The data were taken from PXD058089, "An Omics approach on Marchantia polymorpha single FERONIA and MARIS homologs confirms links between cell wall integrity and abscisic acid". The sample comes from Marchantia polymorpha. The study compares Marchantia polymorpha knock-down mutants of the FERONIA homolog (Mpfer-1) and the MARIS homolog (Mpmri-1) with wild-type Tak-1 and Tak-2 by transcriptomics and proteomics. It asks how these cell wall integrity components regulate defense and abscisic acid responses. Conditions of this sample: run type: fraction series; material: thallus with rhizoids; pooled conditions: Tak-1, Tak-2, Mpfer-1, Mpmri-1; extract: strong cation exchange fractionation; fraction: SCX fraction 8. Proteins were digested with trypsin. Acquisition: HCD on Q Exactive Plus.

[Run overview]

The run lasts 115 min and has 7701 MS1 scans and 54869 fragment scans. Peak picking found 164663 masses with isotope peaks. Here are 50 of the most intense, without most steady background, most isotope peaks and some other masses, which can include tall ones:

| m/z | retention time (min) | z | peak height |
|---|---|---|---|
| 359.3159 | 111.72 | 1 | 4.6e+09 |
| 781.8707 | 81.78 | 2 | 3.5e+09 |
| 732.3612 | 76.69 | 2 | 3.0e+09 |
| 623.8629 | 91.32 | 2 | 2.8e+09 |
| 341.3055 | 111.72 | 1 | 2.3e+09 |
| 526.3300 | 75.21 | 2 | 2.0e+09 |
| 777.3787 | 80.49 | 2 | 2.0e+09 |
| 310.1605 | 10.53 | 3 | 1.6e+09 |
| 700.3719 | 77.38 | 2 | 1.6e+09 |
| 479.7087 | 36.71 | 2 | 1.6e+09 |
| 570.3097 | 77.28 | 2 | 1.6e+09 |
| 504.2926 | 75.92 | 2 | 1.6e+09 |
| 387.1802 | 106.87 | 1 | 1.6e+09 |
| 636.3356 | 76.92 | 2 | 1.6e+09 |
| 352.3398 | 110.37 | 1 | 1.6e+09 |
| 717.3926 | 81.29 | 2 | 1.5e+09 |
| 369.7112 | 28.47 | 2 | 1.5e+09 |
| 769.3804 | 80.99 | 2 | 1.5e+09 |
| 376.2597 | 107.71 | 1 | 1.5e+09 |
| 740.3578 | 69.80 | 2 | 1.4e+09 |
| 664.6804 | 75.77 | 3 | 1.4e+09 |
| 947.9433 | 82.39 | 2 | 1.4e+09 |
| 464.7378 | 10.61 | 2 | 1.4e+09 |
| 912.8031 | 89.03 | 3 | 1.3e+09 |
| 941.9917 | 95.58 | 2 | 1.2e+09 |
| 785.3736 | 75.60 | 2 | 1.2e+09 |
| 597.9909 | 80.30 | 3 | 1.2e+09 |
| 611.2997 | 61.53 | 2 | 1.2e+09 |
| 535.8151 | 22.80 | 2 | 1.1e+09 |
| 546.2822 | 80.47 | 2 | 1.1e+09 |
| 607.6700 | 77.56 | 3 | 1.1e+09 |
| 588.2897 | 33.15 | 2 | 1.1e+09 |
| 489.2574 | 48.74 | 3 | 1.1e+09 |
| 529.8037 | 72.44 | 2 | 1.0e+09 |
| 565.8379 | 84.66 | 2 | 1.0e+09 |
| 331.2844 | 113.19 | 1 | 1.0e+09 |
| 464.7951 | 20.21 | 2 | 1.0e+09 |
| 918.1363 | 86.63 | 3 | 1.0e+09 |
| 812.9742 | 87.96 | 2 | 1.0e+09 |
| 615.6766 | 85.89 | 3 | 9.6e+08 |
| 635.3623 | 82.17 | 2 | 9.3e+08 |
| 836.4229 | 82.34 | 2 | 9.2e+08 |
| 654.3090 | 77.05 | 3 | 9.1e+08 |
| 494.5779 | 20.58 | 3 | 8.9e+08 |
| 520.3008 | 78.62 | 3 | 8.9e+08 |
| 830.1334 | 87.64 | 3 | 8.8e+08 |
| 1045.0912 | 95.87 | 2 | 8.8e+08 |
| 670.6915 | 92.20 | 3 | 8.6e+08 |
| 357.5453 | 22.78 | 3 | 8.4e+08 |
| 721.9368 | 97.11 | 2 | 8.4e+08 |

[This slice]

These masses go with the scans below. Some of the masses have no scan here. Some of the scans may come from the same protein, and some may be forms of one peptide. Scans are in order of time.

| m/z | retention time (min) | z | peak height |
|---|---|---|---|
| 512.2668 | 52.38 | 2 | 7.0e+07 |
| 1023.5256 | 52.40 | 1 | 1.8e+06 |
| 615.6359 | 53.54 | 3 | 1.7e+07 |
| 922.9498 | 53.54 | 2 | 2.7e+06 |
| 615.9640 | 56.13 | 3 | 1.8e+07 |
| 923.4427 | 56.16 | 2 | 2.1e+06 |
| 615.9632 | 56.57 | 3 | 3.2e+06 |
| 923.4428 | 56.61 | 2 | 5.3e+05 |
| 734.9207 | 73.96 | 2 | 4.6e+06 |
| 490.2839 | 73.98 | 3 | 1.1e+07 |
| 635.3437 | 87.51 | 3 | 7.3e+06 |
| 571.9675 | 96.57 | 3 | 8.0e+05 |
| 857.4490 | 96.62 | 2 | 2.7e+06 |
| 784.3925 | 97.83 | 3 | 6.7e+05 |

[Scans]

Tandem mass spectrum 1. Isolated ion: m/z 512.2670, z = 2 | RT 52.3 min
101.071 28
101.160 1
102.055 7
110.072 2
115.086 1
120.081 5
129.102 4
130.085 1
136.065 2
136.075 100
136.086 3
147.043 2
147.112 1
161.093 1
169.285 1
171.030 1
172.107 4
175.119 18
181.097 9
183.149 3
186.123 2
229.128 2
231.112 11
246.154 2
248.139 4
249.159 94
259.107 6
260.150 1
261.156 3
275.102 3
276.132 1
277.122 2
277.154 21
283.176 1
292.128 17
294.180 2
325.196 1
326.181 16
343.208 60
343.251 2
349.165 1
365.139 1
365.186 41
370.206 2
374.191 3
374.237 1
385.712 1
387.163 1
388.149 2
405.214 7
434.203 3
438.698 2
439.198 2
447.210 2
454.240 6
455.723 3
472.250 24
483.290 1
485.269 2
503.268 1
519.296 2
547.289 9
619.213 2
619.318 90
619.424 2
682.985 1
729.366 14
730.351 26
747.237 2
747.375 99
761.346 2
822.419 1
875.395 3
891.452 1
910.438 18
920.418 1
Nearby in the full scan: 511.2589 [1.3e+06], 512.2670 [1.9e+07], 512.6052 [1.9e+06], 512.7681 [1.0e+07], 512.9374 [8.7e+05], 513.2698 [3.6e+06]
Best match: LYQFEPAR 0.99
From: Eukaryotic translation initiation factor 3 subunit K (Mp_5g18860, A0AAF6BJW0)
Assigned peaks: 101.071 = imm. Q | 102.055 = imm. E | 120.081 = imm. F | 136.075 = imm. Y | 175.119 = y1 | 229.128 = y2-17 | 246.154 = y2 | 248.139 = int QF-28 | 249.159 = a2 | 276.132 = int QF | 277.154 = b2 | 292.128 = int YQ | 325.196 = y3-18 | 326.181 = y3-17 | 343.208 = y3 | 365.186 = y6-18^2+ | 374.191 = y6^2+ | 405.214 = b3 | 439.198 = int YQF | 447.210 = y7-17^2+ | 454.240 = y4-18 | 455.723 = y7^2+ | 472.250 = y4 | 619.318 = y5 | 729.366 = y6-18 | 730.351 = y6-17 | 747.375 = y6 | 761.346 = b6-17 | 910.438 = y7
Probably mixed in: KASM(ox)IPLQM(ox)ELGGK, charge 3, m/z 512.27; its peaks: 147.112 = y1 | 261.156 = y3 | 374.237 = y4 | 434.203 = b4 | 547.289 = b5 | 891.452 = y8

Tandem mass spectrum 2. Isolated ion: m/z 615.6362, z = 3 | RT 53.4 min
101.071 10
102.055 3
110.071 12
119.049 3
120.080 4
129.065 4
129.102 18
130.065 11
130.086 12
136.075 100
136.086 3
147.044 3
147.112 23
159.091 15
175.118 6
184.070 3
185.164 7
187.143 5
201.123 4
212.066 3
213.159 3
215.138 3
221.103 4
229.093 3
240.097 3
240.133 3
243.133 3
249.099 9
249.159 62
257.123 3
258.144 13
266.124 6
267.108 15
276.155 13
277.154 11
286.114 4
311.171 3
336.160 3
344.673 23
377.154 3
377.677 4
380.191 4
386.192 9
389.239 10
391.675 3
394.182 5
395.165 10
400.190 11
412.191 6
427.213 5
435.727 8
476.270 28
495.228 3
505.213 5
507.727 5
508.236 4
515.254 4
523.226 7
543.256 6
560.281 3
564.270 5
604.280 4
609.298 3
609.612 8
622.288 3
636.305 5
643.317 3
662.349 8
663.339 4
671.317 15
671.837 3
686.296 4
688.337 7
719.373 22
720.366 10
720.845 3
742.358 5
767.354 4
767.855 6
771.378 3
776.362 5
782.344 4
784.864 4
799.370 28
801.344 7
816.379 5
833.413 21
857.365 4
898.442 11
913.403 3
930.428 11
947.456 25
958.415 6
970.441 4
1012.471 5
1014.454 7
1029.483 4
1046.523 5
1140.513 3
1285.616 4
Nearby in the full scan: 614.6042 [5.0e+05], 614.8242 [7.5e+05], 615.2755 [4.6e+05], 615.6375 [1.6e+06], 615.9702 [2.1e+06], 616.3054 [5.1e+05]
Best match: YIEHQQVNNGWSLEK 0.99
From: Eukaryotic translation initiation factor 3 subunit K (Mp_5g18860, A0AAF6BJW0)
Assigned peaks: 101.071 = imm. Q | 102.055 = imm. E | 110.071 = imm. H | 129.102 = y1-18 | 130.086 = y1-17 | 136.075 = imm. Y | 147.112 = y1 | 159.091 = imm. W | 201.123 = int SL | 215.138 = int IE-28 | 229.093 = int NN | 243.133 = int IE | 249.099 = int EH-18 | 249.159 = a2 | 257.123 = int QQ | 258.144 = y2-18 | 266.124 = int HQ | 267.108 = int EH | 276.155 = y2 | 277.154 = b2 | 286.114 = int NNG | 336.160 = b5^2+ | 377.154 = int EHQ-18 | 380.191 = int IEH | 389.239 = y3 | 391.675 = b6-17^2+ | 394.182 = int HQQ | 395.165 = int EHQ | 400.190 = b6^2+ | 476.270 = y4 | 515.254 = y9-17^2+ | 523.226 = int EHQQ | 543.256 = b4 | 643.317 = y11-17^2+ | 662.349 = y5 | 671.317 = b5 | 719.373 = y6 | 771.378 = a6 | 776.362 = b13-18^2+ | 782.344 = b6-17 | 799.370 = b6 | 816.379 = y7-17 | 833.413 = y7 | 898.442 = b7 | 930.428 = y8-17 | 947.456 = y8 | 1046.523 = y9 | 1285.616 = y11-17

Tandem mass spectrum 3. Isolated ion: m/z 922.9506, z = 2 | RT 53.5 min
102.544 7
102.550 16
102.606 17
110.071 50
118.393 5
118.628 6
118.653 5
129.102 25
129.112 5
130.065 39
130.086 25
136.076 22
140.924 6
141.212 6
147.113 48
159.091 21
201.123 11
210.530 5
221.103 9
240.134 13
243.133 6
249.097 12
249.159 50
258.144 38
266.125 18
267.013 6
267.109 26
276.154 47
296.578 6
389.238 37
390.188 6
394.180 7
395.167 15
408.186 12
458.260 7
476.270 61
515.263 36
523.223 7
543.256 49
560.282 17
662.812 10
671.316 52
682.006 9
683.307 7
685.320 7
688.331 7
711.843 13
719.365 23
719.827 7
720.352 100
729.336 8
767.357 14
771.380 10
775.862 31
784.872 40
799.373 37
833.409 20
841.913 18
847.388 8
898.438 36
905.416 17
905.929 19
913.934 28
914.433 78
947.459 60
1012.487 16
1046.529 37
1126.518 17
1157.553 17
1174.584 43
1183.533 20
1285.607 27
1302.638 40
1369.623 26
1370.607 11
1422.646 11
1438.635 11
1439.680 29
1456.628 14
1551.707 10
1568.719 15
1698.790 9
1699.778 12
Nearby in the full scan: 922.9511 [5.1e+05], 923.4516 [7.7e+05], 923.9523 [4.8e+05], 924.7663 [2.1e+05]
The same neutral mass as scan 2, in a different charge state and at about the same time. Shared peaks include scan 2's y1, y2, y3, y4, y6, y7, y8 and y9.
Best match: YIEHQQVNNGWSLEK 0.99
From: Eukaryotic translation initiation factor 3 subunit K (Mp_5g18860, A0AAF6BJW0)
Assigned peaks: 110.071 = imm. H | 129.102 = y1-18 | 130.086 = y1-17 | 136.076 = imm. Y | 147.113 = y1 | 159.091 = imm. W | 201.123 = int SL | 243.133 = int IE | 249.097 = int EH-18 | 249.159 = a2 | 258.144 = y2-18 | 266.125 = int HQ | 267.109 = int EH | 276.154 = y2 | 389.238 = y3 | 394.180 = int HQQ | 395.167 = int EHQ | 458.260 = y4-18 | 476.270 = y4 | 515.263 = y9-17^2+ | 523.223 = int EHQQ | 543.256 = b4 | 671.316 = b5 | 685.320 = b11^2+ | 711.843 = y12-17^2+ | 719.365 = y6 | 719.827 = b12-18^2+ | 720.352 = y12^2+ | 771.380 = a6 | 775.862 = y13-18^2+ | 784.872 = y13^2+ | 799.373 = b6 | 833.409 = y7 | 898.438 = b7 | 913.934 = p-18^2+ | 914.433 = p-17^2+ | 947.459 = y8 | 1012.487 = b8 | 1046.529 = y9 | 1126.518 = b9 | 1157.553 = y10-17 | 1174.584 = y10 | 1183.533 = b10 | 1285.607 = y11-17 | 1302.638 = y11 | 1369.623 = b11 | 1438.635 = b12-18 | 1439.680 = y12 | 1551.707 = b13-18 | 1568.719 = y13 | 1698.790 = b14

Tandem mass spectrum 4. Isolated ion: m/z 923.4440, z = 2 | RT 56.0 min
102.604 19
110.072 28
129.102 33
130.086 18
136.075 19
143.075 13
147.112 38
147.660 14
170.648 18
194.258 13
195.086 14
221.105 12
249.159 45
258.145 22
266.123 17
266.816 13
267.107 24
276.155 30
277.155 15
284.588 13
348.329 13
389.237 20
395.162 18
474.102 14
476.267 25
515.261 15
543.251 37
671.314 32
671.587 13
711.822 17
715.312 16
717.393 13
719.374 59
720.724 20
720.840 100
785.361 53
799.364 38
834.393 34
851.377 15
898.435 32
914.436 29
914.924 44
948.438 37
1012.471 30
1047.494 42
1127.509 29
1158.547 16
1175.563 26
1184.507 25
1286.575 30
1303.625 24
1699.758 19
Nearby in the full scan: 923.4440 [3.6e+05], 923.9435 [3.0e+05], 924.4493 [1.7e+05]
Compared with scan 2, this peptide measures about 0.99 Da heavier. Recurring here: that scan's b5, b6, b7, y1, y2, y3, y4 and y6. Moved by the same mass: that scan's y7 to 834.393, y8 to 948.438, y9 to 1047.494.
Best match: YIEHQQVNN(deam)GWSLEK 0.99
From: Eukaryotic translation initiation factor 3 subunit K (Mp_5g18860, A0AAF6BJW0)
Assigned peaks: 110.072 = imm. H | 129.102 = y1-18 | 130.086 = y1-17 | 136.075 = imm. Y | 147.112 = y1 | 249.159 = a2 | 258.145 = y2-18 | 266.123 = int HQ | 267.107 = int EH | 276.155 = y2 | 277.155 = b2 | 389.237 = y3 | 395.162 = int EHQ | 476.267 = y4 | 515.261 = y9-18^2+ | 543.251 = b4 | 671.314 = b5 | 719.374 = y6 | 720.840 = y12^2+ | 785.361 = y13^2+ | 799.364 = b6 | 834.393 = y7 | 898.435 = b7 | 914.436 = p-18^2+ | 914.924 = p-17^2+ | 948.438 = y8 | 1012.471 = b8 | 1047.494 = y9 | 1127.509 = b9 | 1158.547 = y10-17 | 1175.563 = y10 | 1184.507 = b10 | 1286.575 = y11-17 | 1303.625 = y11 | 1699.758 = b14

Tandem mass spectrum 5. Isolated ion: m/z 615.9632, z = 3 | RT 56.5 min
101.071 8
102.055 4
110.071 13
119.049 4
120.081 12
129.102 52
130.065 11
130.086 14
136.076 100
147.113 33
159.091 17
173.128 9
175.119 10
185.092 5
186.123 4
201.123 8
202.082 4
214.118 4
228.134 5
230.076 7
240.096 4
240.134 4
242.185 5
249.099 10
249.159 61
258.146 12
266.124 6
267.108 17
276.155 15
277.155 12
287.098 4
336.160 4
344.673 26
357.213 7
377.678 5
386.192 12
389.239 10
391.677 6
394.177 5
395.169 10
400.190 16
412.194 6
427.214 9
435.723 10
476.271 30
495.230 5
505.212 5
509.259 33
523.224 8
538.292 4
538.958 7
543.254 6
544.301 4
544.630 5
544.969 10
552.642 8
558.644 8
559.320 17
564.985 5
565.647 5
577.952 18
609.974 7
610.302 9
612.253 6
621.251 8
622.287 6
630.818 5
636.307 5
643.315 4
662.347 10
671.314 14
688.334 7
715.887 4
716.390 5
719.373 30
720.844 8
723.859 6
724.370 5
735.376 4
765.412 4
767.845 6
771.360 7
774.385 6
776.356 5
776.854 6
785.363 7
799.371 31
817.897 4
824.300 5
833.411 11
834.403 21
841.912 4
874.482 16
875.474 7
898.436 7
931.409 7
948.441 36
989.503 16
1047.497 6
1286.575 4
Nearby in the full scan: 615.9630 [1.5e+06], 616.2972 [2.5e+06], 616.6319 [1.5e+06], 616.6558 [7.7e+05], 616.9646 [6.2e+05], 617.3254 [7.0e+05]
Same neutral mass as scan 4, in a different charge state and at about the same time. The peaks in common include scan 4's y3, y4, y6, y7, y8, y9, y12^2+ and y13^2+.
Best match: YIEHQQVNN(deam)GWSLEK 0.90; YIEHQQVN(deam)NGWSLEK 0.05
The doubt is over which residue is modified.
From: Eukaryotic translation initiation factor 3 subunit K (Mp_5g18860, A0AAF6BJW0)
Assigned peaks for the first candidate: 101.071 = imm. Q | 102.055 = imm. E | 110.071 = imm. H | 129.102 = y1-18 | 130.086 = y1-17 | 136.076 = imm. Y | 147.113 = y1 | 159.091 = imm. W | 173.128 = int SL-28 | 186.123 = int VN-28 | 201.123 = int SL | 202.082 = int NN(deam)-28 | 214.118 = int VN | 228.134 = int QV | 230.076 = int NN(deam) | 249.099 = int EH-18 | 249.159 = a2 | 258.146 = y2-18 | 266.124 = int HQ | 267.108 = int EH | 276.155 = y2 | 277.155 = b2 | 287.098 = int NN(deam)G | 336.160 = b5^2+ | 389.239 = y3 | 391.677 = b6-17^2+ | 395.169 = int EHQ | 400.190 = b6^2+ | 476.271 = y4 | 523.224 = int EHQQ | 543.254 = b4 | 643.315 = y11-18^2+ | 662.347 = y5 | 671.314 = b5 | 719.373 = y6 | 720.844 = y12^2+ | 776.356 = y13-18^2+ | 776.854 = b13-18^2+ | 785.363 = y13^2+ | 799.371 = b6 | 834.403 = y7 | 841.912 = y14^2+ | 898.436 = b7 | 931.409 = y8-17 | 948.441 = y8 | 1047.497 = y9

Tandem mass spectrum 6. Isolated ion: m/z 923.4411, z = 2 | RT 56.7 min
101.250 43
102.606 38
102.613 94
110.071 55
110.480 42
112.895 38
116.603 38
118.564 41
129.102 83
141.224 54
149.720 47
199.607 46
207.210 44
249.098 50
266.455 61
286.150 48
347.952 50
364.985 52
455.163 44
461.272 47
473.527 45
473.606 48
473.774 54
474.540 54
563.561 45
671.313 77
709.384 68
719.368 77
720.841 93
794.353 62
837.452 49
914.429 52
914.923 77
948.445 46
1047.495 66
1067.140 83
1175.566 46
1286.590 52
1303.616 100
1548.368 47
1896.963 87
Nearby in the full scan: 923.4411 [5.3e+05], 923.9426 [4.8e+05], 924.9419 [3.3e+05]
Same neutral mass as scan 5, at another charge and at about the same time. Shared peaks include that scan's b5, y6, y8, y9 and y12^2+.
Best match: YIEHQQVNN(deam)GWSLEK 0.85; another sequence or form 0.15
From: Eukaryotic translation initiation factor 3 subunit K (Mp_5g18860, A0AAF6BJW0)
Assigned peaks: 110.071 = imm. H | 129.102 = y1-18 | 671.313 = b5 | 719.368 = y6 | 720.841 = y12^2+ | 914.429 = p-18^2+ | 914.923 = p-17^2+ | 948.445 = y8 | 1047.495 = y9 | 1175.566 = y10 | 1286.590 = y11-17 | 1303.616 = y11

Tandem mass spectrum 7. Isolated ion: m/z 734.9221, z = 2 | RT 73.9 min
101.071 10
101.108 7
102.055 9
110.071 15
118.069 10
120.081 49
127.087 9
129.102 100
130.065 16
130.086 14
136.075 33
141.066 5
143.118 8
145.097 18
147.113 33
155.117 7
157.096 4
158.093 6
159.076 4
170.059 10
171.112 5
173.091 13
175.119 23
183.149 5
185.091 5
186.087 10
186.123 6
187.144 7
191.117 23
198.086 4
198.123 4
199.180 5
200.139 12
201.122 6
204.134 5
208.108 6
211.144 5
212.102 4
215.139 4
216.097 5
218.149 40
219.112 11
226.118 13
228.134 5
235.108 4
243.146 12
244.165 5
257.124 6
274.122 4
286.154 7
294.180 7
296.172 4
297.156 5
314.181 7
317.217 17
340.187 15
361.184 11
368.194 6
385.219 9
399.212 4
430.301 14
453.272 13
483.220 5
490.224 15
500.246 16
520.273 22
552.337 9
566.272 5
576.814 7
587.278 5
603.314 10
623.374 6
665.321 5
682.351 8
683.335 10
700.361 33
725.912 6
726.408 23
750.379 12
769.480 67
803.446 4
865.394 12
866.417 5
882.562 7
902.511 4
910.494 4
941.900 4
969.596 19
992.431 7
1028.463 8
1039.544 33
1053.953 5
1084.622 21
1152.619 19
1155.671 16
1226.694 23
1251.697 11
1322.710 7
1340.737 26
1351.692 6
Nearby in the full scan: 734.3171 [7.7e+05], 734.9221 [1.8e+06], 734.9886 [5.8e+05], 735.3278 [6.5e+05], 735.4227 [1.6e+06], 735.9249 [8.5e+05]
Best match: KNAADSIPLELVAK 0.99
From: Eukaryotic translation initiation factor 3 subunit K (Mp_5g18860, A0AAF6BJW0)
Assigned peaks: 101.108 = a1 | 102.055 = imm. E | 129.102 = y1-18 | 130.086 = y1-17 | 143.118 = int VA-28 | 147.113 = y1 | 158.093 = int NA-28 | 171.112 = int VA | 183.149 = int IP-28 | 186.087 = int NA | 200.139 = y2-18 | 201.122 = y2-17 | 211.144 = int IP | 218.149 = y2 | 226.118 = b2-17 | 243.146 = b2 | 257.124 = int NAA | 296.172 = b3-18 | 297.156 = b3-17 | 314.181 = b3 | 317.217 = y3 | 340.187 = int PLE | 368.194 = b4-17 | 385.219 = b4 | 399.212 = b8^2+ | 430.301 = y4 | 453.272 = int IPLE | 483.220 = b5-17 | 500.246 = b5 | 520.273 = b10^2+ | 552.337 = int PLELV | 576.814 = b11^2+ | 587.278 = b6 | 623.374 = int PLELVA | 682.351 = b7-18 | 683.335 = b7-17 | 700.361 = b7 | 725.912 = p-18^2+ | 726.408 = p-17^2+ | 769.480 = y7 | 882.562 = y8 | 910.494 = b9 | 969.596 = y9 | 1039.544 = b10 | 1084.622 = y10 | 1152.619 = b11 | 1155.671 = y11 | 1226.694 = y12 | 1251.697 = b12 | 1340.737 = y13

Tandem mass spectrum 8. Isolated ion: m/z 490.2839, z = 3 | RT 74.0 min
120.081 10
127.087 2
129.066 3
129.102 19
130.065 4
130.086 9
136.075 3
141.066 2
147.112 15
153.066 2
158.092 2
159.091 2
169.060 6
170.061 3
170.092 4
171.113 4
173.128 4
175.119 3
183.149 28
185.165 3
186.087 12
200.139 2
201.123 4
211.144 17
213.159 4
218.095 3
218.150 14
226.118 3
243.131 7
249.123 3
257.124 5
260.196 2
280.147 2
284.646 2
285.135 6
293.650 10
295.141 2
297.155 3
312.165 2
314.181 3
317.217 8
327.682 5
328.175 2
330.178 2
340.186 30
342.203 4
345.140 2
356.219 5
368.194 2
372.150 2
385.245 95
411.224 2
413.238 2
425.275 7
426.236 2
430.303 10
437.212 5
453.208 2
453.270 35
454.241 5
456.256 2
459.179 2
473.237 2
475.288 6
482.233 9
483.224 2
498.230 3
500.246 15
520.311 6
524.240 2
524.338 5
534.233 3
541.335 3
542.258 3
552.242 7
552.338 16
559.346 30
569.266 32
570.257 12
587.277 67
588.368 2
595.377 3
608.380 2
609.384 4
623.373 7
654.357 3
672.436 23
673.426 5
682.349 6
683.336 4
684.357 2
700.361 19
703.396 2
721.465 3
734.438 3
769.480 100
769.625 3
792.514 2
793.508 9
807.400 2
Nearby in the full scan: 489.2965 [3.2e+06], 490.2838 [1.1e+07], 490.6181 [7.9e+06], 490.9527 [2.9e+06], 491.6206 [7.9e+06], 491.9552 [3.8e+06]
The same neutral mass as scan 7, in a different charge state and at about the same time. Recurring here: scan 7's b5, b6, b7, y1, y2, y3, y4 and y7.
Best match: KNAADSIPLELVAK 0.99
From: Eukaryotic translation initiation factor 3 subunit K (Mp_5g18860, A0AAF6BJW0)
Assigned peaks: 129.102 = y1-18 | 130.086 = y1-17 | 147.112 = y1 | 158.092 = int NA-28 | 171.113 = int VA | 183.149 = int IP-28 | 185.165 = int LV-28 | 186.087 = int NA | 200.139 = y2-18 | 201.123 = y2-17 | 211.144 = int IP | 213.159 = int LV | 218.150 = y2 | 226.118 = b2-17 | 257.124 = int NAA | 285.135 = b6-18^2+ | 297.155 = b3-17 | 314.181 = b3 | 317.217 = y3 | 340.186 = int PLE | 342.203 = int ELV | 345.140 = int AADS | 356.219 = int LEL | 368.194 = b4-17 | 372.150 = int NAAD | 385.245 = y7^2+ | 413.238 = int ELVA | 430.303 = y4 | 453.270 = int IPLE | 482.233 = b5-18 | 483.224 = b5-17 | 500.246 = b5 | 541.335 = y5-18 | 552.338 = int PLELV | 559.346 = y5 | 569.266 = b6-18 | 570.257 = b6-17 | 587.277 = b6 | 623.373 = int PLELVA | 682.349 = b7-18 | 683.336 = b7-17 | 700.361 = b7 | 769.480 = y7

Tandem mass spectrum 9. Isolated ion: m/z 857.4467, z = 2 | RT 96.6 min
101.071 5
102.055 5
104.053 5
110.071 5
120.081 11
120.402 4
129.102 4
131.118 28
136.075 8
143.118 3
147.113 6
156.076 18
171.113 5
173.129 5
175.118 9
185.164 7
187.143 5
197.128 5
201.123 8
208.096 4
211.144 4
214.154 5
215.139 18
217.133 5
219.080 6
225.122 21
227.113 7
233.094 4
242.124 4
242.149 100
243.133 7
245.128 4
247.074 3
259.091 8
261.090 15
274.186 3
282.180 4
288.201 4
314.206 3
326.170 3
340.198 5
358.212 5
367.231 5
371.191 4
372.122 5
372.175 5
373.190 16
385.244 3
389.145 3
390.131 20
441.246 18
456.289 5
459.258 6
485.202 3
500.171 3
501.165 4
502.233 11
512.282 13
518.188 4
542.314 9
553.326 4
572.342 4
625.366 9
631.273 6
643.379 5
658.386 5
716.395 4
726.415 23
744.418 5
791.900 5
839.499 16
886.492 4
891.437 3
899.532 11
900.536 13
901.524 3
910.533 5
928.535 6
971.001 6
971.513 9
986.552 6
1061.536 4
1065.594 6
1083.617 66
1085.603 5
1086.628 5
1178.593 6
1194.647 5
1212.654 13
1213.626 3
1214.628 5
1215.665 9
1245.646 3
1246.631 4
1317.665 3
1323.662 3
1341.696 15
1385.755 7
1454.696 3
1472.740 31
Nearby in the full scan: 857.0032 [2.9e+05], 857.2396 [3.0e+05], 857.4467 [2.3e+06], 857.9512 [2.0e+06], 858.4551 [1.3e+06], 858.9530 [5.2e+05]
Best match: LQMEEPFLTLATLAH 0.99
From: Eukaryotic translation initiation factor 3 subunit K (Mp_5g18860, A0AAF6BJW0)
Assigned peaks: 101.071 = imm. Q | 102.055 = imm. E | 104.053 = imm. M | 110.071 = imm. H | 120.081 = imm. F | 156.076 = y1 | 187.143 = int LT-28 | 197.128 = int LT-18 | 214.154 = a2 | 215.139 = int LT | 217.133 = int PF-28 | 225.122 = b2-17 | 227.113 = y2 | 233.094 = int ME-28 | 242.149 = b2 | 245.128 = int PF | 259.091 = int EE | 261.090 = int ME | 340.198 = y3 | 358.212 = int PFL | 372.122 = int MEE-18 | 373.190 = b3 | 389.145 = int QME | 390.131 = int MEE | 441.246 = y4 | 459.258 = int PFLT | 485.202 = b4-17 | 502.233 = b4 | 512.282 = y5 | 518.188 = int QMEE | 542.314 = y10^2+ | 572.342 = int PFLTL | 625.366 = y6 | 631.273 = b5 | 643.379 = int PFLTLA | 726.415 = y7 | 791.900 = y14-18^2+ | 839.499 = y8 | 986.552 = y9 | 1065.594 = y10-18 | 1083.617 = y10 | 1194.647 = y11-18 | 1212.654 = y11 | 1341.696 = y12 | 1472.740 = y13

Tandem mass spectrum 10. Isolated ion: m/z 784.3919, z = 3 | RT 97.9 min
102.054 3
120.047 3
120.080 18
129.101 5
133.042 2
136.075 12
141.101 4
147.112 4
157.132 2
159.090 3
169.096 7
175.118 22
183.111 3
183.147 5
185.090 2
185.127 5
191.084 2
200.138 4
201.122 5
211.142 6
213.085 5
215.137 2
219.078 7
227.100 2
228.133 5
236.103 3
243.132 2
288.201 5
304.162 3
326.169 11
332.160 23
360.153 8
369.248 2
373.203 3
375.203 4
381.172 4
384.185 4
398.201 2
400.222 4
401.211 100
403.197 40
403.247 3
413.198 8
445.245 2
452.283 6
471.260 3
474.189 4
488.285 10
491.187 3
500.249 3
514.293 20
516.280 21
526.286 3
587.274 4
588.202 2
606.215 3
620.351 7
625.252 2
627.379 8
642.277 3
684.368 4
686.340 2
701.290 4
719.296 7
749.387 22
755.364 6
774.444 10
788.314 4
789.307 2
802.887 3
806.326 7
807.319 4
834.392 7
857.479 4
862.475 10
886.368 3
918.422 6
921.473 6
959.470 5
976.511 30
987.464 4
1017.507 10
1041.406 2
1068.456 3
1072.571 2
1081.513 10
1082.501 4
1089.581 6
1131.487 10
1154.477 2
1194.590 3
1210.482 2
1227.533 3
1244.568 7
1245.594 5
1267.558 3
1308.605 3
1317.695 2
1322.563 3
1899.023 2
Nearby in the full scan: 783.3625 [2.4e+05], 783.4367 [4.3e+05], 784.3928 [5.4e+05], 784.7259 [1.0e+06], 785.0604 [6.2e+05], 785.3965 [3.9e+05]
Best match: ALM(ox)ALPAPDFNLC(cam)M(ox)FLIPER 0.99
From: Eukaryotic translation initiation factor 3 subunit K (Mp_5g18860, A0AAF6BJW0)
Assigned peaks: 102.054 = imm. E | 120.080 = imm. F | 133.042 = imm. C(cam) | 141.101 = int PA-28 | 157.132 = a2 | 169.096 = int PA | 175.118 = y1 | 183.147 = int LP-28 | 185.090 = int PD-28 | 185.127 = b2 | 191.084 = int M(ox)A-28 | 200.138 = int NL-28 | 211.142 = int LP | 213.085 = int PD | 219.078 = int M(ox)A | 227.100 = int PE | 228.133 = int NL | 304.162 = y2 | 332.160 = b3 | 360.153 = int PDF | 375.203 = a4 | 381.172 = int PAPD | 384.185 = y3-17 | 401.211 = y3 | 403.197 = b4 | 445.245 = int LM(ox)AL | 452.283 = b5-64 | 488.285 = a5 | 514.293 = y4 | 516.280 = b5 | 587.274 = int PDFNL | 627.379 = y5 | 684.368 = b7 | 774.444 = y6 | 834.392 = y13^2+ | 857.479 = y7-64 | 921.473 = y7 | 1017.507 = y8-64 | 1081.513 = y8 | 1194.590 = y9

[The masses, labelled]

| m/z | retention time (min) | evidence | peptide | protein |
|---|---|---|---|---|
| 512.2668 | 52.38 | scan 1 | LYQFEPAR | Eukaryotic translation initiation factor 3 subunit K (A0AAF6BJW0) |
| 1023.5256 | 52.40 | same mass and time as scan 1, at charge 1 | LYQFEPAR | Eukaryotic translation initiation factor 3 subunit K (A0AAF6BJW0) |
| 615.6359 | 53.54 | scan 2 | YIEHQQVNNGWSLEK | Eukaryotic translation initiation factor 3 subunit K (A0AAF6BJW0) |
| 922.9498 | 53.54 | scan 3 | YIEHQQVNNGWSLEK | Eukaryotic translation initiation factor 3 subunit K (A0AAF6BJW0) |
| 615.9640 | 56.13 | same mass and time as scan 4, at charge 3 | YIEHQQVNN(deam)GWSLEK | Eukaryotic translation initiation factor 3 subunit K (A0AAF6BJW0) |
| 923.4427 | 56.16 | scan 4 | YIEHQQVNN(deam)GWSLEK | Eukaryotic translation initiation factor 3 subunit K (A0AAF6BJW0) |
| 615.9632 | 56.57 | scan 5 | YIEHQQVNN(deam)GWSLEK (site uncertain) | Eukaryotic translation initiation factor 3 subunit K (A0AAF6BJW0) |
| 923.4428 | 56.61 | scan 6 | YIEHQQVNN(deam)GWSLEK | Eukaryotic translation initiation factor 3 subunit K (A0AAF6BJW0) |
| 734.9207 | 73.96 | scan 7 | KNAADSIPLELVAK | Eukaryotic translation initiation factor 3 subunit K (A0AAF6BJW0) |
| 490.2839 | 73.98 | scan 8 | KNAADSIPLELVAK | Eukaryotic translation initiation factor 3 subunit K (A0AAF6BJW0) |
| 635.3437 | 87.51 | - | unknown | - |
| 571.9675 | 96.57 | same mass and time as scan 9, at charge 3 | LQMEEPFLTLATLAH | Eukaryotic translation initiation factor 3 subunit K (A0AAF6BJW0) |
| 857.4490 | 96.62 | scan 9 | LQMEEPFLTLATLAH | Eukaryotic translation initiation factor 3 subunit K (A0AAF6BJW0) |
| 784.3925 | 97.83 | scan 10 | ALM(ox)ALPAPDFNLC(cam)M(ox)FLIPER | Eukaryotic translation initiation factor 3 subunit K (A0AAF6BJW0) |

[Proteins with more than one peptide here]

- Scans 1, 2, 3, 4, 5, 6, 7, 8, 9 and 10: 5 peptides of Eukaryotic translation initiation factor 3 subunit K (Mp_5g18860, A0AAF6BJW0). These scans cover residues 53-60, 73-107, 172-186 and 208-221 of its 227 residues.